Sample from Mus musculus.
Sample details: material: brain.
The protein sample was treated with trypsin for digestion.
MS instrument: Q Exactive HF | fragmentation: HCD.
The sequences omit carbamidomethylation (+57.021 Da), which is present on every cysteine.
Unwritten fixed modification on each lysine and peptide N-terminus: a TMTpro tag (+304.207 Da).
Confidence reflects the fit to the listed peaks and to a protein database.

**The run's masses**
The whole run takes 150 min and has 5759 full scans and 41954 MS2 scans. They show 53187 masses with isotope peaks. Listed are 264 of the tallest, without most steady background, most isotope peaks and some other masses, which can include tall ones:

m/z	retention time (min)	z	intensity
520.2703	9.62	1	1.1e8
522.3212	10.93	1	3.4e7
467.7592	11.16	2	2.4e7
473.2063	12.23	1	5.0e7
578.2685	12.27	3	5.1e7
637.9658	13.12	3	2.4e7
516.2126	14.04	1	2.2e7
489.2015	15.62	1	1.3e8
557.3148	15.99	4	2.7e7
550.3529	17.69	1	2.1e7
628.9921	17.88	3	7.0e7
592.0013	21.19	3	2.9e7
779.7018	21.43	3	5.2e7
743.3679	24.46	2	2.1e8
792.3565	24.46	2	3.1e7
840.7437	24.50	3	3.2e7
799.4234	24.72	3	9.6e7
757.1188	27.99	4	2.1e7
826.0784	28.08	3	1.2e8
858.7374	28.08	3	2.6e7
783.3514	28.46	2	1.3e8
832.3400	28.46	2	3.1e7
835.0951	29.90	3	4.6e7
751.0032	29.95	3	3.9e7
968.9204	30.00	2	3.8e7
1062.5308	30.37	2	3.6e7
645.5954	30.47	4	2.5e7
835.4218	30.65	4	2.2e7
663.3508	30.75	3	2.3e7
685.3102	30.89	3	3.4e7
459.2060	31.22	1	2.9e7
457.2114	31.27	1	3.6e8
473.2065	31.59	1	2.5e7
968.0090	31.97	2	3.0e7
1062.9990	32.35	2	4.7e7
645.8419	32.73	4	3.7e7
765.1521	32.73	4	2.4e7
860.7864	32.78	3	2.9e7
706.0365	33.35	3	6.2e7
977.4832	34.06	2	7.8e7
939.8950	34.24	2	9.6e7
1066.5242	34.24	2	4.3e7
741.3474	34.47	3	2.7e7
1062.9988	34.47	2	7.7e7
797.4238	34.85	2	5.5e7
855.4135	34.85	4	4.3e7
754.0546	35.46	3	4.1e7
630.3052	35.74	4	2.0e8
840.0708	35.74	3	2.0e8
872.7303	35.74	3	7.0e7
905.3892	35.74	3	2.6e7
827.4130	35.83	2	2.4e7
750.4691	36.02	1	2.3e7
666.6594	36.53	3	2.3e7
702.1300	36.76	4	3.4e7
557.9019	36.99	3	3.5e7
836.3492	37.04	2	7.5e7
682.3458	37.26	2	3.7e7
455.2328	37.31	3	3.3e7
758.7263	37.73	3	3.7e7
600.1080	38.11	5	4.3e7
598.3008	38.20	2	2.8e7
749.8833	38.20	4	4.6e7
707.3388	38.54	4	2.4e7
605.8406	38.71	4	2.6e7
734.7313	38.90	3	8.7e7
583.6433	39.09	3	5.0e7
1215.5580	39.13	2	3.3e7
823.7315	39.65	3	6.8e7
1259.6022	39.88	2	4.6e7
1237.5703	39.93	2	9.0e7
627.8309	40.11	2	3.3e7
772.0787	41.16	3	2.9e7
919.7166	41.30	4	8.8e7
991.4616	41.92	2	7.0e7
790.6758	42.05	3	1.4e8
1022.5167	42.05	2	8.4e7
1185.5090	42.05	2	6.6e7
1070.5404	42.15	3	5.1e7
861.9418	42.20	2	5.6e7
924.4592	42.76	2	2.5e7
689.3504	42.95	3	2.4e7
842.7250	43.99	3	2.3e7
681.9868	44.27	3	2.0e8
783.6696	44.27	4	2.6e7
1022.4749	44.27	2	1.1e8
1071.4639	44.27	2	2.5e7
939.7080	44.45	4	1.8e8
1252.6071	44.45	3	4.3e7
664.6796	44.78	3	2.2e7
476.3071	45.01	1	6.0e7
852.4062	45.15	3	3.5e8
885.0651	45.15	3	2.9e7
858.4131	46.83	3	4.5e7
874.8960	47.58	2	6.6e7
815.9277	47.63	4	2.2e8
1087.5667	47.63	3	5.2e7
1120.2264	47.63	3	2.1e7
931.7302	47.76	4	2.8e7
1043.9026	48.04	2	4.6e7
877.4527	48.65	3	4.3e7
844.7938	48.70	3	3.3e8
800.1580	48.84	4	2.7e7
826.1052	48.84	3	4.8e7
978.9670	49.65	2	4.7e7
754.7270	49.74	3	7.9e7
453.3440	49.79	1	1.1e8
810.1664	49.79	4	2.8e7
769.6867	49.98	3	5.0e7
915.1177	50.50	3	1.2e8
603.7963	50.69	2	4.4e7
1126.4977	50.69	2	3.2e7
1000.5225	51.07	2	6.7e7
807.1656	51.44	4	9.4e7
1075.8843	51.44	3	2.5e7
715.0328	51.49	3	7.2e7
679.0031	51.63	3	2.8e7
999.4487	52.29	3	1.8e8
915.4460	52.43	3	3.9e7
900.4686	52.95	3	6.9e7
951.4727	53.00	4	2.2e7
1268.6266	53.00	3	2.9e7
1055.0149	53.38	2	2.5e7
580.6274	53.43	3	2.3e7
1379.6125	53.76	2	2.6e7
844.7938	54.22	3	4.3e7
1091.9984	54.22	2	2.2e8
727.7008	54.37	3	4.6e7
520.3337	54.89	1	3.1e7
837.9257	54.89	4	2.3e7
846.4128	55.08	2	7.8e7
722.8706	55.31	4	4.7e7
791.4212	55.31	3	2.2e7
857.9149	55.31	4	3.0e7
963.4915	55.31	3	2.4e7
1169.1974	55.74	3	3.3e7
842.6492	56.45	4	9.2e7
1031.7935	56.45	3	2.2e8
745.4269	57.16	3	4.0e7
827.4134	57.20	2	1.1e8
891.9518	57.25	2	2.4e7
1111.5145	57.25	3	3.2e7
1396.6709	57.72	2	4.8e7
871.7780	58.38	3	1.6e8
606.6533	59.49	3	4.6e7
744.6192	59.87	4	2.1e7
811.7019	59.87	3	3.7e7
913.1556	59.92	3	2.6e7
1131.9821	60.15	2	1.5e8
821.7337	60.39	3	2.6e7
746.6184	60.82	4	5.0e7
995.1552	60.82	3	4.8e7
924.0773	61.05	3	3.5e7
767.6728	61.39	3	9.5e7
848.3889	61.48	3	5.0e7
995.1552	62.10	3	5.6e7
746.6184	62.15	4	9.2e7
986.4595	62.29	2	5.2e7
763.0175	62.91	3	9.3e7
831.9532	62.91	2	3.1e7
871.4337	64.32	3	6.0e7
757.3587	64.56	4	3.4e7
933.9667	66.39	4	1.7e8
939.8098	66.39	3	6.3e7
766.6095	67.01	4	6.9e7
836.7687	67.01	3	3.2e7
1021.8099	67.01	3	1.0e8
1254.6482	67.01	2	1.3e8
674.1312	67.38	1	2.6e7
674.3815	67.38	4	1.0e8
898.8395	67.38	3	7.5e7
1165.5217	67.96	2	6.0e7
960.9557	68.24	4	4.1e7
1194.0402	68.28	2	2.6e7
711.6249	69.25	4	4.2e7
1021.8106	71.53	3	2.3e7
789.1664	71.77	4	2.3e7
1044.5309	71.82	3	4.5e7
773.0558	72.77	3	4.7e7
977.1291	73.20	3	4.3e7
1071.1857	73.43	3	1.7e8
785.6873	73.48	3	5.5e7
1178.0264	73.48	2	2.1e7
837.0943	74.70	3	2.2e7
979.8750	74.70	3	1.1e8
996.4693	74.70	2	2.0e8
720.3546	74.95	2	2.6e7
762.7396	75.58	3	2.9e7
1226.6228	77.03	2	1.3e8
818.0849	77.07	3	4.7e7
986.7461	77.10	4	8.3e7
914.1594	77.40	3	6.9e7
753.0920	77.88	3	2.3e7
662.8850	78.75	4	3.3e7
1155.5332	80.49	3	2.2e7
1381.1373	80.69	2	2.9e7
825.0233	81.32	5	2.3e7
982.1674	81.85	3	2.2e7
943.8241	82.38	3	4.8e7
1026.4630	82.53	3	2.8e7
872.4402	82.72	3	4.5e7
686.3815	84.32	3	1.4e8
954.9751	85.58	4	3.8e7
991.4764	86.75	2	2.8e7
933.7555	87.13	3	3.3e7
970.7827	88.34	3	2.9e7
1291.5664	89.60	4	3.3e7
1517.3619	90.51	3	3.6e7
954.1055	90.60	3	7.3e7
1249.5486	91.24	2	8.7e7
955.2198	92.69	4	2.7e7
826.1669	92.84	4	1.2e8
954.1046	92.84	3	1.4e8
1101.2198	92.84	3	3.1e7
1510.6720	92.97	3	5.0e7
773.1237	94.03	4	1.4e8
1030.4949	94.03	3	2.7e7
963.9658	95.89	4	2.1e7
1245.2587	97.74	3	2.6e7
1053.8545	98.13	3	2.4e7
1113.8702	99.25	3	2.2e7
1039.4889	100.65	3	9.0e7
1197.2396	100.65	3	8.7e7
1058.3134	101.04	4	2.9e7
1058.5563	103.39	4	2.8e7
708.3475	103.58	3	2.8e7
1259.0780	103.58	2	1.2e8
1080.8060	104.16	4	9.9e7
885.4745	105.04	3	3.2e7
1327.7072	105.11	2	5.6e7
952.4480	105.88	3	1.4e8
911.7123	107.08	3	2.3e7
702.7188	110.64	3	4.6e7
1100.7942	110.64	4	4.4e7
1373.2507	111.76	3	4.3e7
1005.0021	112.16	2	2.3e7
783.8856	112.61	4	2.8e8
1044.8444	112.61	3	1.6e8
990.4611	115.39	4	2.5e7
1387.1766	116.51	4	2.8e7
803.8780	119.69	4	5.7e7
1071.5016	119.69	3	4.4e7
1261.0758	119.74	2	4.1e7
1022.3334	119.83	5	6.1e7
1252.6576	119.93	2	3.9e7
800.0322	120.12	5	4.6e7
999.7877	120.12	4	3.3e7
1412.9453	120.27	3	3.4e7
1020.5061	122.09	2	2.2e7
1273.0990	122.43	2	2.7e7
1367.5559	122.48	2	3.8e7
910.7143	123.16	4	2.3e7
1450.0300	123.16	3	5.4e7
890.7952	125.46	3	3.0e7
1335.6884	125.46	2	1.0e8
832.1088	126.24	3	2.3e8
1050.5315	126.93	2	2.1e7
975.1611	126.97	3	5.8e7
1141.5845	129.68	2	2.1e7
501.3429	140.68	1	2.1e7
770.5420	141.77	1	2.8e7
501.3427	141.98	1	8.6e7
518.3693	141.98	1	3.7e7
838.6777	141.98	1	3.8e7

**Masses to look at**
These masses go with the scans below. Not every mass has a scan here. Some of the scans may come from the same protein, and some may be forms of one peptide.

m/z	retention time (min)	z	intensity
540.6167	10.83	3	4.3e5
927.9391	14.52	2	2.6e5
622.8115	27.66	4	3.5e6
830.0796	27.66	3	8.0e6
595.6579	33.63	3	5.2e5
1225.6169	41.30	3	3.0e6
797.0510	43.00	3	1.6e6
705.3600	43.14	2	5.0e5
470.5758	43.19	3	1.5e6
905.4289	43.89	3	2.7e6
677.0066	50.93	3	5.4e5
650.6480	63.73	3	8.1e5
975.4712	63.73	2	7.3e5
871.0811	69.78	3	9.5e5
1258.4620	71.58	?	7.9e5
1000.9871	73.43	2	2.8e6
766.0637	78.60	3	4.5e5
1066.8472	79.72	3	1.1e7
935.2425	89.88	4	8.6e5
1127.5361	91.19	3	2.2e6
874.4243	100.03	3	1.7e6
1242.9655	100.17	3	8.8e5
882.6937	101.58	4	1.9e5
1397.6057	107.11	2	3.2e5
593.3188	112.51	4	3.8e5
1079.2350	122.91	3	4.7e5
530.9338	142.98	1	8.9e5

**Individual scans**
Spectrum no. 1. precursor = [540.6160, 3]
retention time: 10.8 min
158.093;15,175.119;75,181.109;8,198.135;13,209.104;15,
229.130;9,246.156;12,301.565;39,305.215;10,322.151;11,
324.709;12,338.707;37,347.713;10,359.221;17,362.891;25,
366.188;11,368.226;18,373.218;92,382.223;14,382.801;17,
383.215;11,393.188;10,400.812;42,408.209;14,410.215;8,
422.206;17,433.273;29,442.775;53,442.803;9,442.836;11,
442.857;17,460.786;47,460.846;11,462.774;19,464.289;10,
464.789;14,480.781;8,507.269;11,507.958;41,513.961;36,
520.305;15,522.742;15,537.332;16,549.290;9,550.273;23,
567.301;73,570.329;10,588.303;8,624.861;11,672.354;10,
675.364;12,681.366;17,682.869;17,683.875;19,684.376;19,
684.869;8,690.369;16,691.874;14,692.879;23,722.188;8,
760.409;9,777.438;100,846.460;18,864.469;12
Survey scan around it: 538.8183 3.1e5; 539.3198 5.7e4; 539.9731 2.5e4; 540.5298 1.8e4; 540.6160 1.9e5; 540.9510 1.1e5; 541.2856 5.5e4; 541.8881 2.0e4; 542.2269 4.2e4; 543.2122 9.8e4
Peak identities:
158.093	y1-NH3
175.119	y1
181.109	int. HA-CO
209.104	int. HA
229.130	y2-NH3
246.156	y2
305.215	whole tag
322.151	int. PSH
338.707	b3++
366.188	y3-NH3
373.218	b4-H3PO4++
383.215	y3
393.188	int. PSHA
422.206	b4++
433.273	b1
507.958	prec-H3PO4+++
520.305	b2
549.290	y5-H2O
550.273	y5-NH3
567.301	y5
570.329	b8-H3PO4++
760.409	y7-NH3
777.438	y7
846.460	y8-H3PO4
Best hit: QSRS[Phospho]PLPSHAR
Confidence in the match: 99%
From: Isoform 4 of Myelin basic protein (Mbp, P04370-4)

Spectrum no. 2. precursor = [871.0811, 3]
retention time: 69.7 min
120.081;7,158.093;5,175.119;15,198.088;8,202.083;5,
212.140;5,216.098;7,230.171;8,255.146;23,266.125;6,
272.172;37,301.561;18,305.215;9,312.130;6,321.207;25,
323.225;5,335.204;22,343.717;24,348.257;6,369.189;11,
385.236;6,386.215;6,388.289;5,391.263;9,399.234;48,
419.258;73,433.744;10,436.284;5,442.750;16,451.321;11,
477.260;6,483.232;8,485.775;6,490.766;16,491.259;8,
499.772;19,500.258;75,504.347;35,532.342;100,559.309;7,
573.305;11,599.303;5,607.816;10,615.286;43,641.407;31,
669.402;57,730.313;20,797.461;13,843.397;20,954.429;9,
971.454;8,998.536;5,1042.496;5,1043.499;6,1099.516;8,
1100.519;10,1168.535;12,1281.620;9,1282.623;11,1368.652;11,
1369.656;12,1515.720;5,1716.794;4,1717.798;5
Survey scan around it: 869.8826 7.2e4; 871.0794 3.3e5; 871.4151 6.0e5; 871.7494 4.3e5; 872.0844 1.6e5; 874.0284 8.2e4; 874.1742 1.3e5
Peak identities:
120.081	immonium F
158.093	y1-NH3
175.119	y1
198.088	int. QS-H2O
202.083	int. SN
216.098	int. QS
255.146	y2-NH3
266.125	int. HQ
272.172	y2
305.215	whole tag
335.204	b3++
369.189	y3-NH3
386.215	y3
391.263	a1
399.234	b4++
419.258	b1
433.744	b5-H2O++
442.750	b5++
483.232	y4-NH3
490.766	b6-H2O++
491.259	b6-NH3++
499.772	b6++
500.258	y4
504.347	a2
532.342	b2
573.305	b7++
607.816	b8-H2O++
615.286	y5
641.407	a3
669.402	b3
730.313	y6
797.461	b4
843.397	y7
954.429	y8-NH3
971.454	y8
998.536	b6
1042.496	y9
1043.499	y9 M+1
1099.516	y10
1100.519	y10 M+1
1168.535	y11-H3PO4
1281.620	y12-H3PO4
1282.623	y12-H3PO4 M+1
1368.652	y13-H3PO4
1369.656	y13-H3PO4 M+1
1515.720	y14-H3PO4
1716.794	y16-H3PO4
1717.798	y16-H3PO4 M+1
Best hit: NLHQSNFSLS[Phospho]GAQIDDNNPR
Confidence in the match: 75%
Close rivals: NLHQSNFS[Phospho]LSGAQIDDNNPR [20%]
These differ only in where the modification sits.
From: Dihydropyrimidinase-related protein 1 (Crmp1, P97427)

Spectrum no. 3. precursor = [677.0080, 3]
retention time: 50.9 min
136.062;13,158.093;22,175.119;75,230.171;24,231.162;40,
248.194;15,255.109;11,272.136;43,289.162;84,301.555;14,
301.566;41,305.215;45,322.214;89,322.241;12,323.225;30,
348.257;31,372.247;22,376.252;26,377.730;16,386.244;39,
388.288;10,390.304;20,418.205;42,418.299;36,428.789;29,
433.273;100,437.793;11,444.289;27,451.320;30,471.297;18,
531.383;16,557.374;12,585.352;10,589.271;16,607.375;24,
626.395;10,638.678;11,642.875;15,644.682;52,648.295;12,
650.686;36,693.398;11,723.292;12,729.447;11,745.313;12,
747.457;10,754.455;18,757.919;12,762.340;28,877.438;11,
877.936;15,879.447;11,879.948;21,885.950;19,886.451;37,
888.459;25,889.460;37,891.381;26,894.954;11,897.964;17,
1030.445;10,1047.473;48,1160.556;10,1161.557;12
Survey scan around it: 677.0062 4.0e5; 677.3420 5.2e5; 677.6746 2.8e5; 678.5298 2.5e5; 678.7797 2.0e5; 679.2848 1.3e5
Peak identities:
158.093	y1-NH3
175.119	y1
231.162	b1++
272.136	y2-NH3
289.162	y2
305.215	whole tag
322.214	b3-H3PO4++
386.244	b4-H3PO4++
418.205	y3
471.297	b6-H3PO4++
557.374	b2-NH3
585.352	b8-H3PO4++
648.295	y5
745.313	y6-NH3
762.340	y6
891.381	y7
1030.445	y9-NH3
1047.473	y9
1160.556	y10
1161.557	y10 M+1
Best hit: RLS[Phospho]QIGVENTEENR
Confidence in the match: 99%
From: Fructose-bisphosphate aldolase C (Aldoc, P05063)

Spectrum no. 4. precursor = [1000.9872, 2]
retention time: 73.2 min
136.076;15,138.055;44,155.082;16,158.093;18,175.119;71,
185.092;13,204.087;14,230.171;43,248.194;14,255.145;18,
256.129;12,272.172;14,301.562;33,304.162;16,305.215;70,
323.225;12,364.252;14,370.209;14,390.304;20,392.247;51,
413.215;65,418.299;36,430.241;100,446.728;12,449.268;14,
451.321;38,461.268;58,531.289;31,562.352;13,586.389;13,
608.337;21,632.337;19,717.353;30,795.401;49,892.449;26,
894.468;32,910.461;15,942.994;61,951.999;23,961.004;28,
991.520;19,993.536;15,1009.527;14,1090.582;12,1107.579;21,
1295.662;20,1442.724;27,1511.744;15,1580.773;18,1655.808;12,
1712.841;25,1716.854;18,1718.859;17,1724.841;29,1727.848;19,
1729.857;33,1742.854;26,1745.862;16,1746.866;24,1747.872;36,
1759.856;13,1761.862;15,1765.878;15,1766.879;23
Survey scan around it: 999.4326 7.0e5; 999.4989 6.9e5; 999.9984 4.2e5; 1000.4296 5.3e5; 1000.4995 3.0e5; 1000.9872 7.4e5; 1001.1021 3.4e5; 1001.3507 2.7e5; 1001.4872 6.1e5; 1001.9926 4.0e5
Peak identities:
136.076	immonium Y
155.082	int. PG
158.093	y1-NH3
175.119	y1
256.129	int. TPG
305.215	whole tag
364.252	a1
392.247	b1
413.215	y4-NH3
430.241	y4
461.268	b2-H3PO4
531.289	y5
608.337	b3-H3PO4
632.337	y6
795.401	y7
894.468	y8
910.461	b6-H3PO4
951.999	prec-H3PO4++
993.536	y9
1009.527	b7-H3PO4
1107.579	y10
1295.662	y12
1442.724	y13
1511.744	y14-H3PO4
Best hit: SS[Phospho]FSTNVVYTTPGTR
Confidence in the match: 98%
From: Adenylate cyclase type 1 (Adcy1, O88444)

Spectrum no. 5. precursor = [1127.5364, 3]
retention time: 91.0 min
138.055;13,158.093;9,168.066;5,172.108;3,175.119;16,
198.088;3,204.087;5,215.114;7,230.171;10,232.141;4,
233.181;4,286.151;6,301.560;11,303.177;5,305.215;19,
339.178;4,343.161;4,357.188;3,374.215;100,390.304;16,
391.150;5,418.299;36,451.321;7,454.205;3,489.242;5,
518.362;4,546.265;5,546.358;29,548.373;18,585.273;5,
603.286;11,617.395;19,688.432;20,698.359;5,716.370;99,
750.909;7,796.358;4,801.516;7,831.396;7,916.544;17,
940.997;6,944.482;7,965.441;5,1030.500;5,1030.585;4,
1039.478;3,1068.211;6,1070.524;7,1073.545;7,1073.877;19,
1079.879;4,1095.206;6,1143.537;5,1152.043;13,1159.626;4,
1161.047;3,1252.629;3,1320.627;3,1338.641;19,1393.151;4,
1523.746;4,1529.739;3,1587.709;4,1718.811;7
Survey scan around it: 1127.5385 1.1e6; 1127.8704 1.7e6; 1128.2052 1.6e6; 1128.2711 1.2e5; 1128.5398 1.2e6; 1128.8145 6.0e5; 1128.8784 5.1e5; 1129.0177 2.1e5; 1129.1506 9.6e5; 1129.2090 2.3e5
Peak identities:
158.093	y1-NH3
175.119	y1
215.114	y2-NH3
232.141	y2
286.151	y3-NH3
303.177	y3
305.215	whole tag
343.161	int. LDN
357.188	y4-NH3
374.215	y4
390.304	a1
418.299	b1
489.242	y5
518.362	a2
546.265	y6
546.358	b2
585.273	y7-H2O
603.286	y7
617.395	b3
688.432	b4
698.359	y8-H2O
716.370	y8
750.909	b12++
801.516	b5
831.396	y9
916.544	b6
944.482	y10
1030.585	b7
1070.524	y12-H3PO4
1159.626	b8
1338.641	y15-H3PO4
Best hit: LQAALDNEAGGRPAM[Oxidation]EPGNGS[Phospho]LDLGGDAAGR
Confidence in the match: 99%
From: Heterogeneous nuclear ribonucleoprotein U (Hnrnpu, Q8VEK3)

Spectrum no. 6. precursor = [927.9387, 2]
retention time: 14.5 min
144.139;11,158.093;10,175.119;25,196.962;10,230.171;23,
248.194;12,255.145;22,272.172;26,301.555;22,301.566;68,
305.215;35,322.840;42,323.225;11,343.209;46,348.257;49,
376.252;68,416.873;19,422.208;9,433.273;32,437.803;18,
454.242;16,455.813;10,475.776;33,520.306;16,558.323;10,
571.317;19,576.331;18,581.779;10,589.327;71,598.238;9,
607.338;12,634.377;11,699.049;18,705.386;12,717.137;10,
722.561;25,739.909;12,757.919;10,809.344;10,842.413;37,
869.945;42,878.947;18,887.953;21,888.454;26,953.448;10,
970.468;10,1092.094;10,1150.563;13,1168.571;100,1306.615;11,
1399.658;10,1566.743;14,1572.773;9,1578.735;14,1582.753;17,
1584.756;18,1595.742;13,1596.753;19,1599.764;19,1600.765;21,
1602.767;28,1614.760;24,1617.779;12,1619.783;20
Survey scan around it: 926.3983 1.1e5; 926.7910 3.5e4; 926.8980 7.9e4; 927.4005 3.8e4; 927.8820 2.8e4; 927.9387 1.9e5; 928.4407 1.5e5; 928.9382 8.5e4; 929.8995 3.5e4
Peak identities:
158.093	y1-NH3
175.119	y1
255.145	y2-NH3
272.172	y2
305.215	whole tag
343.209	y3
348.257	a1
376.252	b1
433.273	b2
454.242	y4-H2O
520.306	b3
589.327	b4-H3PO4
842.413	y8
878.947	prec-H3PO4++
953.448	y9-NH3
970.468	y9
1150.563	y11-H2O
1168.571	y11
Best hit: AGSS[Phospho]PTQGAQNEAPR
Confidence in the match: 95%
From: Transcription factor 20 (Tcf20, Q9EPQ8)

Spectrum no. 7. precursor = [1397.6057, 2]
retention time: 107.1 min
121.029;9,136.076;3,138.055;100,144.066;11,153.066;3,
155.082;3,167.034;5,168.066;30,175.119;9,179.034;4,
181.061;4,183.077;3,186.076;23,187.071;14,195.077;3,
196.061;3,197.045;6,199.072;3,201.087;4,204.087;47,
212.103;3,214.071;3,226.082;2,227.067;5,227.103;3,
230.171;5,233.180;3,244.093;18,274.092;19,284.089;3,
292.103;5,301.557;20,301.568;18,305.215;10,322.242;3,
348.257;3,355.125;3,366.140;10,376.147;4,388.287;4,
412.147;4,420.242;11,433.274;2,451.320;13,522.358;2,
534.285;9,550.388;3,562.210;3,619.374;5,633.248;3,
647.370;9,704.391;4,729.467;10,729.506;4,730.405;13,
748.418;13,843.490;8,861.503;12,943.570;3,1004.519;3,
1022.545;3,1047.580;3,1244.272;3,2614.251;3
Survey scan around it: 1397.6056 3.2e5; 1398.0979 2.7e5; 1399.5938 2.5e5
Peak identities:
244.093	y2-H2O
305.215	whole tag
376.147	y4
420.242	b1
534.285	b2
562.210	y6
619.374	a3
633.248	y7
647.370	b3
730.405	b4-H2O
748.418	b4
843.490	b5-H2O
861.503	b5
1047.580	b6
Best hit: DNLTLWT[Phospho]SDTQGDEAEAGEGGEN picked at isotope +1
Confidence in the match: 30%
Close rivals: DNLTLWTSDT[Phospho]QGDEAEAGEGGEN picked at isotope +1 [30%]; DNLTLWTS[Phospho]DTQGDEAEAGEGGEN picked at isotope +1 [25%]
These differ only in where the modification sits.
From: 14-3-3 protein zeta/delta (Ywhaz, P63101)

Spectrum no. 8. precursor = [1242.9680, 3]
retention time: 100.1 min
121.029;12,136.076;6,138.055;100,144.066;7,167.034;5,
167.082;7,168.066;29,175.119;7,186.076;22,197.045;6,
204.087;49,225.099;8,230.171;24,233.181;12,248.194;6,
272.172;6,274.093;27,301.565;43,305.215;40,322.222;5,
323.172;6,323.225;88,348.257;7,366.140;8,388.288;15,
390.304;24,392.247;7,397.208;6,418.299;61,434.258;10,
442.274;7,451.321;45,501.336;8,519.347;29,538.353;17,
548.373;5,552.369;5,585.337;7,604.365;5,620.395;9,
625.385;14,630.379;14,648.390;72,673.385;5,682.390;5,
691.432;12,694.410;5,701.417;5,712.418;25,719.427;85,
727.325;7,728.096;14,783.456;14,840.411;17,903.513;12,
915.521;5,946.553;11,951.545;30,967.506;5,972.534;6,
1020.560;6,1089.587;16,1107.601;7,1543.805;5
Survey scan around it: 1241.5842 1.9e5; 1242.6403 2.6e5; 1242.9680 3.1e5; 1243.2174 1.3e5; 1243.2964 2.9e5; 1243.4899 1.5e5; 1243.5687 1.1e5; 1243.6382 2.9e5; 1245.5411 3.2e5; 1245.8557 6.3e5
Peak identities: no ion series assigned
Best hit: unassigned

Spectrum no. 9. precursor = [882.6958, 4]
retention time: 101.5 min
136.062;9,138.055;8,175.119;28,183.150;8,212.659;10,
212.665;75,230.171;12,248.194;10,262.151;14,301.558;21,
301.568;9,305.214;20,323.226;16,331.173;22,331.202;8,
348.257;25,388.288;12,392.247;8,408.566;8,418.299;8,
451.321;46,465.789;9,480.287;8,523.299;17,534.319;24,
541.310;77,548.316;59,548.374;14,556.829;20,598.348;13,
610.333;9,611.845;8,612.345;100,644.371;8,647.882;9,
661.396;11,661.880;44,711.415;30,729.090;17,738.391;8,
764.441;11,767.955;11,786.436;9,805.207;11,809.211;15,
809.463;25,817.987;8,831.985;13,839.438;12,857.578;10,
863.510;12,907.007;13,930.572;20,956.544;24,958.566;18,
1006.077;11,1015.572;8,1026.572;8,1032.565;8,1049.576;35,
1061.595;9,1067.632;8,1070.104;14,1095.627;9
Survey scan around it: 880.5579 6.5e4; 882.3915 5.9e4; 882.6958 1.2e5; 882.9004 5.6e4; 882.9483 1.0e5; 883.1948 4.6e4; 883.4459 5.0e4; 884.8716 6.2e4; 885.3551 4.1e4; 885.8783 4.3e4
Peak identities:
175.119	y1
262.151	y2
305.214	whole tag
331.173	y3-H3PO4
331.202	b3++
408.566	b8+++
541.310	y5-H3PO4
548.316	b7++
612.345	b8++
644.371	b3-NH3
661.396	b3
661.880	b9++
711.415	b10++
767.955	b11++
831.985	b12++
930.572	a6
958.566	b6
1067.632	a7
1095.627	b7
Best hit: RAEPSLHQVVLQPSRLS[Phospho]PLTQS[Phospho]PLS[Phospho]SR
Confidence in the match: 40%
Close rivals: RAEPSLHQVVLQPSRLSPLT[Phospho]QS[Phospho]PLS[Phospho]SR [15%]; RAEPSLHQVVLQPS[Phospho]RLSPLTQS[Phospho]PLS[Phospho]SR [10%]; RAEPSLHQVVLQPSRLS[Phospho]PLT[Phospho]QSPLS[Phospho]SR [5%]
These differ only in where the modification sits.
From: Protein turtle homolog B (Igsf9b, E9PZ19), if the peptide is right

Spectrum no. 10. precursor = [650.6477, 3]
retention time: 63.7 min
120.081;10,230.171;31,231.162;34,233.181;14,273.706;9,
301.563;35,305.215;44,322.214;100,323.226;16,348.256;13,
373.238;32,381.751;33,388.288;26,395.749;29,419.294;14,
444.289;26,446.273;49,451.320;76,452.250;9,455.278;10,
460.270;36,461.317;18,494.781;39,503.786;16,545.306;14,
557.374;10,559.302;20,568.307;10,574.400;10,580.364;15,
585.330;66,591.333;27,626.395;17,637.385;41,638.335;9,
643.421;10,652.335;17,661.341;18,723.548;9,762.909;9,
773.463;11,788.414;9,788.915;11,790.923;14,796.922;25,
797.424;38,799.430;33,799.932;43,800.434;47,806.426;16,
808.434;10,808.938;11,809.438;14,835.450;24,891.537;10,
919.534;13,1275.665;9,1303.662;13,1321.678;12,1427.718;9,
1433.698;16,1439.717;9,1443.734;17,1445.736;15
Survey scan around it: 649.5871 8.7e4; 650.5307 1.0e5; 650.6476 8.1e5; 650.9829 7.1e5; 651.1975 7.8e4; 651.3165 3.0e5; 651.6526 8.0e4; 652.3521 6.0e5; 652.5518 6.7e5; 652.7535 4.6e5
Peak identities:
120.081	immonium F
231.162	b1++
305.215	whole tag
322.214	b3-H3PO4++
395.749	b4-H3PO4++
451.320	y1
460.270	b5-H3PO4++
461.317	b1
557.374	b2-NH3
574.400	b2
580.364	y2
637.385	y3
643.421	b3-H3PO4
835.450	y5-H3PO4
919.534	b5-H3PO4
Best hit: RLS[Phospho]FES[Phospho]EGEK
Confidence in the match: 99%
From: Voltage-gated inwardly rectifying potassium channel KCNH7 (Kcnh7, Q9ER47)

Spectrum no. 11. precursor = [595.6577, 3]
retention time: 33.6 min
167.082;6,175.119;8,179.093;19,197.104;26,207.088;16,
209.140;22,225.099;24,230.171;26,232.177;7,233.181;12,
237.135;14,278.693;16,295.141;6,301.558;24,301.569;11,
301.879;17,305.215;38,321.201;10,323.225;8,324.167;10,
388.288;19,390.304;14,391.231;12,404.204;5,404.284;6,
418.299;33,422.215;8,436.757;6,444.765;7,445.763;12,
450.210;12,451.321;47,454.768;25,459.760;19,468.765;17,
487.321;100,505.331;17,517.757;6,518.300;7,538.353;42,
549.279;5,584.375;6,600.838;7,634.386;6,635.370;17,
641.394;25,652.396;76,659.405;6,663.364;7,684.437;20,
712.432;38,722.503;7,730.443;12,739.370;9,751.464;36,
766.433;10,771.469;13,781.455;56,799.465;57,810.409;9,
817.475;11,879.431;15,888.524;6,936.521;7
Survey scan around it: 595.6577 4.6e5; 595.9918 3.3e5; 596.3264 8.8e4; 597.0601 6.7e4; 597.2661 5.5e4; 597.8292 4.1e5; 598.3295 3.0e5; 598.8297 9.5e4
Peak identities:
197.104	int. SH-CO
207.088	int. SH-H2O
209.140	int. HV-CO
225.099	int. SH
237.135	int. HV
305.215	whole tag
324.167	int. SHV
390.304	a1
418.299	b1
444.765	y5++
450.210	int. PGASH
451.321	y1
468.765	b7-H3PO4++
487.321	b2-H3PO4
517.757	b7++
518.300	b8-H3PO4++
538.353	y2
549.279	int. PGASHV
584.375	b3-H3PO4
600.838	y9++
634.386	y3-H2O
635.370	y3-NH3
641.394	b4-H3PO4
652.396	y3
712.432	b5-H3PO4
739.370	b4
751.464	y4
799.465	b6-H3PO4
810.409	b5
879.431	b6-H2O
888.524	y5
936.521	b7-H3PO4
Best hit: IS[Phospho]PGASHVNSK
Confidence in the match: 99%
From: Opioid growth factor receptor-like protein 1 (Ogfrl1, Q8VE52)

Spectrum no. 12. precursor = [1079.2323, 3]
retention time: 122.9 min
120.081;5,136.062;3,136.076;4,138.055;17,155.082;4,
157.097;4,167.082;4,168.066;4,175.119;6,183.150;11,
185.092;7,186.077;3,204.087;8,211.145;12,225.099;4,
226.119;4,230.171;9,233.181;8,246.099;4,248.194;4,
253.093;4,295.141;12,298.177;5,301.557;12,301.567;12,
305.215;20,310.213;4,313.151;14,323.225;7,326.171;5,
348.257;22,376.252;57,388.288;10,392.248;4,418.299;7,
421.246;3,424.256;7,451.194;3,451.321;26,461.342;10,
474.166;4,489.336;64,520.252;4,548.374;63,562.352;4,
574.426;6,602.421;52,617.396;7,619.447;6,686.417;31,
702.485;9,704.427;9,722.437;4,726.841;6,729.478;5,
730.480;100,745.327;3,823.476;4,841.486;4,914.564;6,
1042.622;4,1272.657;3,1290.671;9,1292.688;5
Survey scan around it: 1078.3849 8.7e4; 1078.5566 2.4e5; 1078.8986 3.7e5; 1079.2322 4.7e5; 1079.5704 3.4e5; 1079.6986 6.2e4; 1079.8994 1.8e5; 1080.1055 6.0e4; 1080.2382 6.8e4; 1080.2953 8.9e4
Peak identities:
155.082	int. GP
157.097	int. PS-CO
167.082	int. PS-H2O
183.150	int. PL-CO
185.092	int. PS
211.145	int. PL
225.099	int. HS
226.119	int. QP
253.093	int. DH
295.141	int. QPS-H2O
298.177	int. SPL
305.215	whole tag
310.213	int. PLV
313.151	int. QPS
326.171	int. PLD
348.257	a1
376.252	b1
421.246	y5-H3PO4++
424.256	int. PLVN
451.321	y1
461.342	a2
489.336	b2
548.374	y2
574.426	a3
602.421	b3
617.396	y3-H3PO4
702.485	a4
704.427	y4-H3PO4
730.480	b4
841.486	y5-H3PO4
914.564	b6
1042.622	b7
1272.657	b9-NH3
Best hit: ALIQPSQCSPLVNISGPLDHSS[Phospho]PK picked at isotope +2
Confidence in the match: 80%
From: Voltage-gated inwardly rectifying potassium channel KCNH7 (Kcnh7, Q9ER47), if the peptide is right

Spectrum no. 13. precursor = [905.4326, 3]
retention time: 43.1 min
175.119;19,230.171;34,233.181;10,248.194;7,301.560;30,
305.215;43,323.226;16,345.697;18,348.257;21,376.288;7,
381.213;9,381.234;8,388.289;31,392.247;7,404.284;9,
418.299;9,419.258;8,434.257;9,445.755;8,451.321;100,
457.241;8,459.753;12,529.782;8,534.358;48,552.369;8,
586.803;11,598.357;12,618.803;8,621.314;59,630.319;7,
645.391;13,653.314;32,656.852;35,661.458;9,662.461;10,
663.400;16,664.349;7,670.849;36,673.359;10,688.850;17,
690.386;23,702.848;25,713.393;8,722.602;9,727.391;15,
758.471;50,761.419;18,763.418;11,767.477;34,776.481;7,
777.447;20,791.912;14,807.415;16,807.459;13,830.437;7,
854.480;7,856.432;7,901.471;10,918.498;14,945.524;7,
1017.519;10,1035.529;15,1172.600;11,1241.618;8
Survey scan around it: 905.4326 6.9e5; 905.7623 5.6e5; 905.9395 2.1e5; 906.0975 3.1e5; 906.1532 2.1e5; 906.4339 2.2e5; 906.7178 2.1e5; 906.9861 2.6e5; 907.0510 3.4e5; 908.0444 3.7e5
Peak identities:
305.215	whole tag
345.697	b3++
419.258	b1
451.321	y1
459.753	b5++
534.358	y2-CH4SO
598.357	y2
618.803	b8++
653.314	b9-H3PO4++
663.400	y3-CH4SO
673.359	b3-NH3
690.386	b3
702.848	b10-H3PO4++
777.447	y4-CH4SO
901.471	b5-NH3
918.498	b5
1035.529	y6-CH4SO
1172.600	b8-CH4SO
Best hit: NRDVEM[Oxidation]GNS[Phospho]VIEENEM[Oxidation]K
Confidence in the match: 99%
From: Excitatory amino acid transporter 1 (Slc1a3, P56564)

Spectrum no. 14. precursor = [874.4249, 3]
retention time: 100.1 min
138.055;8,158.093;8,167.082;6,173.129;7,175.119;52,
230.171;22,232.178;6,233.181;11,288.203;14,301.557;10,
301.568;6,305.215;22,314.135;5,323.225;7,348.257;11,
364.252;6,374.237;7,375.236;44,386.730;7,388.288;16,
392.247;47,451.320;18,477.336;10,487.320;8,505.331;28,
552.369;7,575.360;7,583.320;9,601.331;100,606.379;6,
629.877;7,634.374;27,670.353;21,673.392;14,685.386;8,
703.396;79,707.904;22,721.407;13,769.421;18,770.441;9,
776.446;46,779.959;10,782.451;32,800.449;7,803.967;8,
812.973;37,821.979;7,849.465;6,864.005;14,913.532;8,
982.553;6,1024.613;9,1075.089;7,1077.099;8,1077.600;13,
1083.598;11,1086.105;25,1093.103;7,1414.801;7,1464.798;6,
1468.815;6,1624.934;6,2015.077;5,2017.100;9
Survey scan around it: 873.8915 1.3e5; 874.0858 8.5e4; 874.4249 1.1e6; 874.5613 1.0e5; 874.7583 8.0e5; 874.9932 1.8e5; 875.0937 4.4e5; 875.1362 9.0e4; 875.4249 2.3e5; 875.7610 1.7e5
Peak identities:
158.093	y1-NH3
175.119	y1
288.203	y2
305.215	whole tag
314.135	int. PES
364.252	a1
375.236	y3
392.247	b1
477.336	a2
487.320	b2-H2O
505.331	b2
583.320	y5-H2O
601.331	y5
606.379	a3
629.877	y9-H3PO4++
634.374	b3
670.353	y6-H3PO4
673.392	y10-H3PO4++
703.396	b4-H3PO4
769.421	y7-H3PO4
800.449	b5-H3PO4
913.532	b6-H3PO4
Best hit: SLES[Phospho]PLS[Phospho]SGKVS[Phospho]PESIR
Confidence in the match: 80%
Close rivals: SLESPLS[Phospho]S[Phospho]GKVS[Phospho]PESIR [10%]; SLES[Phospho]PLSS[Phospho]GKVS[Phospho]PESIR [5%]
These differ only in where the modification sits.
From: Protein turtle homolog B (Igsf9b, E9PZ19)

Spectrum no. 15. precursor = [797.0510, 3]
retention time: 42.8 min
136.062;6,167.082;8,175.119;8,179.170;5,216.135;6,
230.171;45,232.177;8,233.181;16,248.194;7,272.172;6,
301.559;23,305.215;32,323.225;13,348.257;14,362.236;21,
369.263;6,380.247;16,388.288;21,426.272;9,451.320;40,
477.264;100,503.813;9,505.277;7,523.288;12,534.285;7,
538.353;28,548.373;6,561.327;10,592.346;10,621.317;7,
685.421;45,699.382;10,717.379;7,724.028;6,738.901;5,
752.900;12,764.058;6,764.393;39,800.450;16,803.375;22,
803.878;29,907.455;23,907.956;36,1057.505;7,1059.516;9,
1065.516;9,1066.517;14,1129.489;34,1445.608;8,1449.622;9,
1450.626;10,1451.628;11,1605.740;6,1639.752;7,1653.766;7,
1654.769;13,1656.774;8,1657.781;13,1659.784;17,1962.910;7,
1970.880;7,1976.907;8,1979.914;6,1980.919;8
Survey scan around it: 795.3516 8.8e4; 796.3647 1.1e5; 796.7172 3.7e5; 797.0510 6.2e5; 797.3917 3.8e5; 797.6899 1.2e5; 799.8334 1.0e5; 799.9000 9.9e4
Peak identities:
305.215	whole tag
362.236	b1
451.320	y1
477.264	b2
534.285	b3
538.353	y2
621.317	b4
685.421	y3
764.058	prec-H3PO4+++
764.393	prec-H3PO4+++ M+1
800.450	y4
803.375	b14-H3PO4++
803.878	b14-H3PO4++ M+1
907.455	y15-H3PO4++
907.956	y15-H3PO4++ M+1
1605.740	b14-H3PO4
Best hit: GN[Deamidated]GSGGSRENS[Phospho]TVDFSK picked at isotope +1
Confidence in the match: 85%
From: Sodium bicarbonate cotransporter 3 (Slc4a7, Q8BTY2)

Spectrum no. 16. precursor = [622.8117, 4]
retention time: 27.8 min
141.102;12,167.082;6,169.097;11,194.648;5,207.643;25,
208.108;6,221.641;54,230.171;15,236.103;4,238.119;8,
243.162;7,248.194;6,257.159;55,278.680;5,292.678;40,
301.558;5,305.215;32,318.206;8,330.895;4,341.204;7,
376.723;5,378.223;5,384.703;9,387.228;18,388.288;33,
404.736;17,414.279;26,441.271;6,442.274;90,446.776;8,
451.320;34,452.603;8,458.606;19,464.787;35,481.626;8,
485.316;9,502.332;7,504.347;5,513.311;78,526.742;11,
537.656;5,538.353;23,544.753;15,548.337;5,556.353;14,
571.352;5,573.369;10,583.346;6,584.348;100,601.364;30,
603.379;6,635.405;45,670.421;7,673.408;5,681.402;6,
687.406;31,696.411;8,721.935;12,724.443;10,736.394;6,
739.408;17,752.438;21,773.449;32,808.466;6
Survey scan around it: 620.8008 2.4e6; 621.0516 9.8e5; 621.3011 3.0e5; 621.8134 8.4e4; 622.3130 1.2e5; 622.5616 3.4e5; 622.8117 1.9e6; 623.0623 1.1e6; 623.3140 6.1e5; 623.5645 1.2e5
Peak identities:
141.102	int. AP-CO
169.097	int. AP
221.641	b1++
257.159	b2++
292.678	b3++
305.215	whole tag
318.206	y3++
341.204	b4++
376.723	b5++
414.279	a1
442.274	b1
451.320	y1
485.316	a2
504.347	int. AK
513.311	b2
538.353	y2
556.353	a3
584.348	b3
635.405	y3
681.402	b4
724.443	a5
752.438	b5
Best hit: HAAPAPS[Phospho]AKS[Phospho]S[Phospho]PSK
Confidence in the match: 95%
From: Dihydropyrimidinase-related protein 1 (Crmp1, P97427)

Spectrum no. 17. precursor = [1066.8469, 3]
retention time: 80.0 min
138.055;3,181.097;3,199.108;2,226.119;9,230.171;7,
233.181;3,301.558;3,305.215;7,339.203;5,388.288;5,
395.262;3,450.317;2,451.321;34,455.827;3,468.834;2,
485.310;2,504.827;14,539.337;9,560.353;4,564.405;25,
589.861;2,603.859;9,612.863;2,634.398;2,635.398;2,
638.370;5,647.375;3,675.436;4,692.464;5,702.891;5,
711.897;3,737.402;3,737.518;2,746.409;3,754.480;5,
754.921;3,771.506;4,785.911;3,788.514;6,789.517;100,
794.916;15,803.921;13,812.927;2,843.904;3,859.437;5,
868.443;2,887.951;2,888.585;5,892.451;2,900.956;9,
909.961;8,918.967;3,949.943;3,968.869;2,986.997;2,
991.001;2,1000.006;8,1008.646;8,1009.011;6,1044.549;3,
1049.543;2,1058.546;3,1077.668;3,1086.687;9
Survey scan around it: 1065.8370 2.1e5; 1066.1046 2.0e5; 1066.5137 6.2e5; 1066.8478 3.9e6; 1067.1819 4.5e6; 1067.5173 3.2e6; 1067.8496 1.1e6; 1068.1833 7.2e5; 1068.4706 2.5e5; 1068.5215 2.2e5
Peak identities:
181.097	int. PT-H2O
199.108	int. PT
226.119	int. PQ
305.215	whole tag
339.203	int. PQL
395.262	y4++
451.321	y1
504.827	b3++
539.337	b4-H3PO4++
564.405	y2
603.859	b5-H3PO4++
647.375	b6-H3PO4++
675.436	y3-NH3
692.464	y3
711.897	b7-H3PO4++
737.518	b1
771.506	y4-H2O
789.517	y4
888.585	y5
1008.646	b3
1077.668	b4-H3PO4
1086.687	y7
Best hit: KRDS[Phospho]ESES[Phospho]DET[Phospho]PTVPQLK
Confidence in the match: 80%
Close rivals: KRDS[Phospho]ESESDET[Phospho]PT[Phospho]VPQLK [15%]
These differ only in where the modification sits.
From: H/ACA ribonucleoprotein complex subunit DKC1 (Dkc1, Q9ESX5)

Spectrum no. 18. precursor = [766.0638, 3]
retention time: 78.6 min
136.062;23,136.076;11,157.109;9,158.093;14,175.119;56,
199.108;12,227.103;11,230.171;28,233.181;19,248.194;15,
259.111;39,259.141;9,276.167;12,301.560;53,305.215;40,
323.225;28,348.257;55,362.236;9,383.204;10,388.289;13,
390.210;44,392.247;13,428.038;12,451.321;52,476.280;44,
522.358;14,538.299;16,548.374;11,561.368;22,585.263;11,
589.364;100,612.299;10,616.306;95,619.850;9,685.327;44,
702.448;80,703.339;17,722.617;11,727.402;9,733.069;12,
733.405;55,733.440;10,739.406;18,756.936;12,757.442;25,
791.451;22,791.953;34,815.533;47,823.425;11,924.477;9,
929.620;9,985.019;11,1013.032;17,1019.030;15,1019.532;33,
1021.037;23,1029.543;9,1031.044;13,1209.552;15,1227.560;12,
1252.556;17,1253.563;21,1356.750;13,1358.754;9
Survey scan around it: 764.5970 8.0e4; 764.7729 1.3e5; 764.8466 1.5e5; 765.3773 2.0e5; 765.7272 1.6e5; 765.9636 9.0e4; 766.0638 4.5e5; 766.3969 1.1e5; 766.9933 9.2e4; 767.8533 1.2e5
Peak identities:
157.109	y1-H2O
158.093	y1-NH3
175.119	y1
199.108	int. PE-CO
227.103	int. PE
259.141	y2-NH3
276.167	y2
305.215	whole tag
362.236	b1
383.204	int. PER
390.210	y3
476.280	b2
561.368	a3
589.364	b3
616.306	y5
685.327	y6-H2O
702.448	b4
703.339	y6
733.069	prec-H3PO4+++
733.405	prec-H3PO4+++ M+1
739.406	b10++
791.451	b12-H3PO4++
791.953	b12-H3PO4++ M+1
815.533	b5
Best hit: GNIILIPERS[Phospho]N[Deamidated]SPENTR picked at isotope +1
Confidence in the match: 85%
From: Phospholipid phosphatase-related protein type 4 (Plppr4, Q7TME0)

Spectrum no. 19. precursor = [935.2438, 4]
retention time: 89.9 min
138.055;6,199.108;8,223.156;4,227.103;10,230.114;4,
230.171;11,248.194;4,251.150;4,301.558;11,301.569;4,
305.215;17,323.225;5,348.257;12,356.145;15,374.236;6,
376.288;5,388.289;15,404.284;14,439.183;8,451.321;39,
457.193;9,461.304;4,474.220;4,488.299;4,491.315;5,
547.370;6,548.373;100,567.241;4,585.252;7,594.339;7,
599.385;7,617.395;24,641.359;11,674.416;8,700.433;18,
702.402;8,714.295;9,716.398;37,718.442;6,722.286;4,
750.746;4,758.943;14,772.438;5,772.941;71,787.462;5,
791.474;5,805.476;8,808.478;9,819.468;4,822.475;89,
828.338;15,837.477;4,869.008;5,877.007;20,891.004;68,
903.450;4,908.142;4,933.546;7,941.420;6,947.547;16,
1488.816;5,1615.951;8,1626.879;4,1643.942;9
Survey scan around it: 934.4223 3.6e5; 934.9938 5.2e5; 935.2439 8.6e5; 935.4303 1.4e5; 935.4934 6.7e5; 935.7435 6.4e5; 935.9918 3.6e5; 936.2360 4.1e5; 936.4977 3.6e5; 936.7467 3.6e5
Peak identities:
199.108	int. PE-CO
223.156	int. HI-CO
227.103	int. PE
230.114	int. TQ
251.150	int. HI
305.215	whole tag
356.145	int. PEE
376.288	a1
404.284	b1
451.321	y1
457.193	int. PEET
488.299	b6++
491.315	b2
548.373	y2
585.252	int. PEETQ
594.339	b14+++
617.395	y3-H3PO4
714.295	int. PEETQE
716.398	b11++
718.442	y4-H3PO4
772.941	b12++
805.476	y5-H3PO4
822.475	b13++
891.004	b14++
903.450	y5
947.547	b15++
1615.951	a13
1643.942	b13
Best hit: VSIQSRPGSSQLVHIPEETQENISTS[Phospho]PK picked at isotope +1
Confidence in the match: 85%
From: Phospholipid phosphatase-related protein type 4 (Plppr4, Q7TME0)

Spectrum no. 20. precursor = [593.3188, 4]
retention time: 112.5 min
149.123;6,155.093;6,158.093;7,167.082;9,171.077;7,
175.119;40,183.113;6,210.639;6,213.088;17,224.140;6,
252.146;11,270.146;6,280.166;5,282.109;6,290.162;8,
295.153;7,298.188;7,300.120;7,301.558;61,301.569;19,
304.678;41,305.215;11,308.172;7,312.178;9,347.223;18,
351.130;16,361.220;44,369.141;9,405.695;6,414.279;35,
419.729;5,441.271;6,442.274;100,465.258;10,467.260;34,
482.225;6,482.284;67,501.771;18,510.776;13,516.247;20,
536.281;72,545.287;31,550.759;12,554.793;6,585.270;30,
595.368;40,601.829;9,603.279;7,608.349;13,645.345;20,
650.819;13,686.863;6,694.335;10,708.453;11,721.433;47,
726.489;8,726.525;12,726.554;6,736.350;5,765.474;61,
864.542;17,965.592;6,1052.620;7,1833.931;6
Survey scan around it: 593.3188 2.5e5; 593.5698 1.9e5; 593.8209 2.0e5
Peak identities:
158.093	y1-NH3
175.119	y1
213.088	int. PD
282.109	int. PDS-H2O
295.153	y2-NH3
298.188	y5++
300.120	int. PDS
304.678	b3-H3PO4++
305.215	whole tag
308.172	int. GLH
312.178	y2
361.220	b4-H3PO4++
414.279	a1
442.274	b1
465.258	y4-NH3
467.260	b6-H3PO4++
482.284	y4
510.776	b7-H3PO4++
516.247	b6++
550.759	b7-H2O++
595.368	y5
603.279	b8++
608.349	b3-H3PO4
650.819	b9-H2O++
694.335	b10-H2O++
708.453	y6
721.433	b4-H3PO4
765.474	y7
864.542	y8
965.592	y9
1052.620	y10
Best hit: HPS[Phospho]LPDSSLSTVGILGLHR
Confidence in the match: 99%
From: Voltage-gated inwardly rectifying potassium channel KCNH7 (Kcnh7, Q9ER47)

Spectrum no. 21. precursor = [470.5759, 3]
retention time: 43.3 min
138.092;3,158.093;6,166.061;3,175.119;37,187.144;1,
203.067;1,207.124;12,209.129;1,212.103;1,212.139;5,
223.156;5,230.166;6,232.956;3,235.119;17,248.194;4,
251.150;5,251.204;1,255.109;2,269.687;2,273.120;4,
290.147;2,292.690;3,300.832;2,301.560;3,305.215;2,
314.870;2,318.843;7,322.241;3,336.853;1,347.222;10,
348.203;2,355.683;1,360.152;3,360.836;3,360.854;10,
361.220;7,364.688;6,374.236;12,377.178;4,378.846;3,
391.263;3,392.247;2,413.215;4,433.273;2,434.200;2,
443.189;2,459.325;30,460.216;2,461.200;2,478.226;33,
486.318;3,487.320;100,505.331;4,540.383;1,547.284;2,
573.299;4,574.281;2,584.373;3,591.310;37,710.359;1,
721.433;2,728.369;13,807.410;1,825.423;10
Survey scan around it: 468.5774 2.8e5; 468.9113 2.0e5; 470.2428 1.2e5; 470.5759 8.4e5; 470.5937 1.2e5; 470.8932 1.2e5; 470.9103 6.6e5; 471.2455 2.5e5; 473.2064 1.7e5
Peak identities:
158.093	y1-NH3
175.119	y1
203.067	int. SD
207.124	int. PH-CO
223.156	int. HI-CO
235.119	int. PH
251.150	int. HI
273.120	y2-NH3
290.147	y2
305.215	whole tag
348.203	int. IPH
355.683	y6-H2O++
360.152	y3-NH3
361.220	b4-H3PO4++
364.688	y6++
377.178	y3
413.215	y7++
460.216	y4-H2O
461.200	y4-NH3
478.226	y4
487.320	b2-H3PO4
573.299	y5-H2O
574.281	y5-NH3
584.373	b3-H3PO4
591.310	y5
710.359	y6-H2O
721.433	b4-H3PO4
728.369	y6
807.410	y7-H2O
825.423	y7
Best hit: S[Phospho]IPHITSDR
Confidence in the match: 99%
From: Dihydropyrimidinase-related protein 1 (Crmp1, P97427)

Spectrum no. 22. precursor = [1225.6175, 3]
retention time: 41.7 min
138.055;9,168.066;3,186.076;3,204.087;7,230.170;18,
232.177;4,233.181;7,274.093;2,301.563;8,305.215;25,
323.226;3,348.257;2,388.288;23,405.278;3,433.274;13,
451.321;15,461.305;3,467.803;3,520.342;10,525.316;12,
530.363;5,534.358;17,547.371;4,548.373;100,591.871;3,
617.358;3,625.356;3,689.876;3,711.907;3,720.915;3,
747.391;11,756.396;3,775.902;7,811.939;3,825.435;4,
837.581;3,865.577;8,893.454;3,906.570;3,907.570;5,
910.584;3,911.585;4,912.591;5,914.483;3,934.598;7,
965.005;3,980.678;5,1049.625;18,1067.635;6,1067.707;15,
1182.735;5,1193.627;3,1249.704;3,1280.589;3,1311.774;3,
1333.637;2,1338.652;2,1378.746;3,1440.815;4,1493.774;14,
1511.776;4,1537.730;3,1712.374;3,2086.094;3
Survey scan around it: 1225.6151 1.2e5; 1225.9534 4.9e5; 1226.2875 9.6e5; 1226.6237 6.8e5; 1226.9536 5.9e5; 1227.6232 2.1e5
Peak identities:
305.215	whole tag
451.321	y1
467.803	y6++
689.876	y10++
893.454	b14-H2O++
934.598	y6
1378.746	y10
Best hit: MEADGAGEQMRPLLT[Phospho]RGPDEEAVVDLGK picked at isotope +2
Confidence in the match: 40%
From: Sodium bicarbonate cotransporter 3 (Slc4a7, Q8BTY2), if the peptide is right

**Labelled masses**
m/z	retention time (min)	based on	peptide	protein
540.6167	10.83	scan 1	QSRS[Phospho]PLPSHAR	Mbp
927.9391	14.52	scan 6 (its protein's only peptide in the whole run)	AGSS[Phospho]PTQGAQNEAPR	Tcf20 (rests on one peptide)
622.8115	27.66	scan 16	HAAPAPS[Phospho]AKS[Phospho]S[Phospho]PSK	Crmp1
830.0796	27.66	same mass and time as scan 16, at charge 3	HAAPAPS[Phospho]AKS[Phospho]S[Phospho]PSK	Crmp1
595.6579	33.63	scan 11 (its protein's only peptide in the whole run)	IS[Phospho]PGASHVNSK	Ogfrl1 (rests on one peptide)
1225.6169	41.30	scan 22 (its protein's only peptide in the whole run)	MEADGAGEQMRPLLT[Phospho]RGPDEEAVVDLGK picked at isotope +2 (only a guess)	Slc4a7, if the peptide is right (rests on one peptide)
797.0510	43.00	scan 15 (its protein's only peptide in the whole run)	GN[Deamidated]GSGGSRENS[Phospho]TVDFSK picked at isotope +1	Slc4a7 (rests on one peptide)
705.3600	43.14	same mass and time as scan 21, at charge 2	S[Phospho]IPHITSDR	Crmp1
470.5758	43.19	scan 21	S[Phospho]IPHITSDR	Crmp1
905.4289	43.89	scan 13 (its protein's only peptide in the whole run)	NRDVEM[Oxidation]GNS[Phospho]VIEENEM[Oxidation]K	Slc1a3 (rests on one peptide)
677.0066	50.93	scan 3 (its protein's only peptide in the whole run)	RLS[Phospho]QIGVENTEENR	Aldoc (rests on one peptide)
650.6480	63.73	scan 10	RLS[Phospho]FES[Phospho]EGEK	Kcnh7
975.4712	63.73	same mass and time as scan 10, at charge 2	RLS[Phospho]FES[Phospho]EGEK	Kcnh7
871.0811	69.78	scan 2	NLHQSNFSLS[Phospho]GAQIDDNNPR (site uncertain)	Crmp1
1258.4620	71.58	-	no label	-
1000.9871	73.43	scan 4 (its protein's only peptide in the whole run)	SS[Phospho]FSTNVVYTTPGTR	Adcy1 (rests on one peptide)
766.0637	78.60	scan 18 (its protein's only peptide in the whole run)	GNIILIPERS[Phospho]N[Deamidated]SPENTR picked at isotope +1	Plppr4 (rests on one peptide)
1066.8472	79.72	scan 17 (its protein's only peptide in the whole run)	KRDS[Phospho]ESES[Phospho]DET[Phospho]PTVPQLK (site uncertain)	Dkc1 (rests on one peptide)
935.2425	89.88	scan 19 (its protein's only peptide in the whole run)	VSIQSRPGSSQLVHIPEETQENISTS[Phospho]PK picked at isotope +1	Plppr4 (rests on one peptide)
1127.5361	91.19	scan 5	LQAALDNEAGGRPAM[Oxidation]EPGNGS[Phospho]LDLGGDAAGR	Hnrnpu
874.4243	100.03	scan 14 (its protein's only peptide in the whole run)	SLES[Phospho]PLS[Phospho]SGKVS[Phospho]PESIR (site uncertain)	Igsf9b (rests on one peptide)
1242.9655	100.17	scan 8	no label	-
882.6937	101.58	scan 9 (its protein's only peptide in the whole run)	RAEPSLHQVVLQPSRLS[Phospho]PLTQS[Phospho]PLS[Phospho]SR (only a guess)	Igsf9b, if the peptide is right (rests on one peptide)
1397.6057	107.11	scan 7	DNLTLWT[Phospho]SDTQGDEAEAGEGGEN picked at isotope +1 (site uncertain)	Ywhaz
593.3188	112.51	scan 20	HPS[Phospho]LPDSSLSTVGILGLHR	Kcnh7
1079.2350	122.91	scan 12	ALIQPSQCSPLVNISGPLDHSS[Phospho]PK picked at isotope +2 (uncertain)	Kcnh7, if the peptide is right
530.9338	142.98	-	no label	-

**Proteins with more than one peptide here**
- Scans 2, 16 and 21: 3 peptides of Dihydropyrimidinase-related protein 1 (Crmp1, P97427). These scans cover residues 8-16, 512-525 and 533-552 of its 572 residues.
- Scans 10 and 20: 2 peptides of Voltage-gated inwardly rectifying potassium channel KCNH7 (Kcnh7, Q9ER47). These scans cover residues 889-898 and 1167-1185 of its 1195 residues. Scan 12 may belong here too.
- Scans 18 and 19: 2 peptides of Phospholipid phosphatase-related protein type 4 (Plppr4, Q7TME0). These scans cover residues 524-551 and 735-751 of its 766 residues.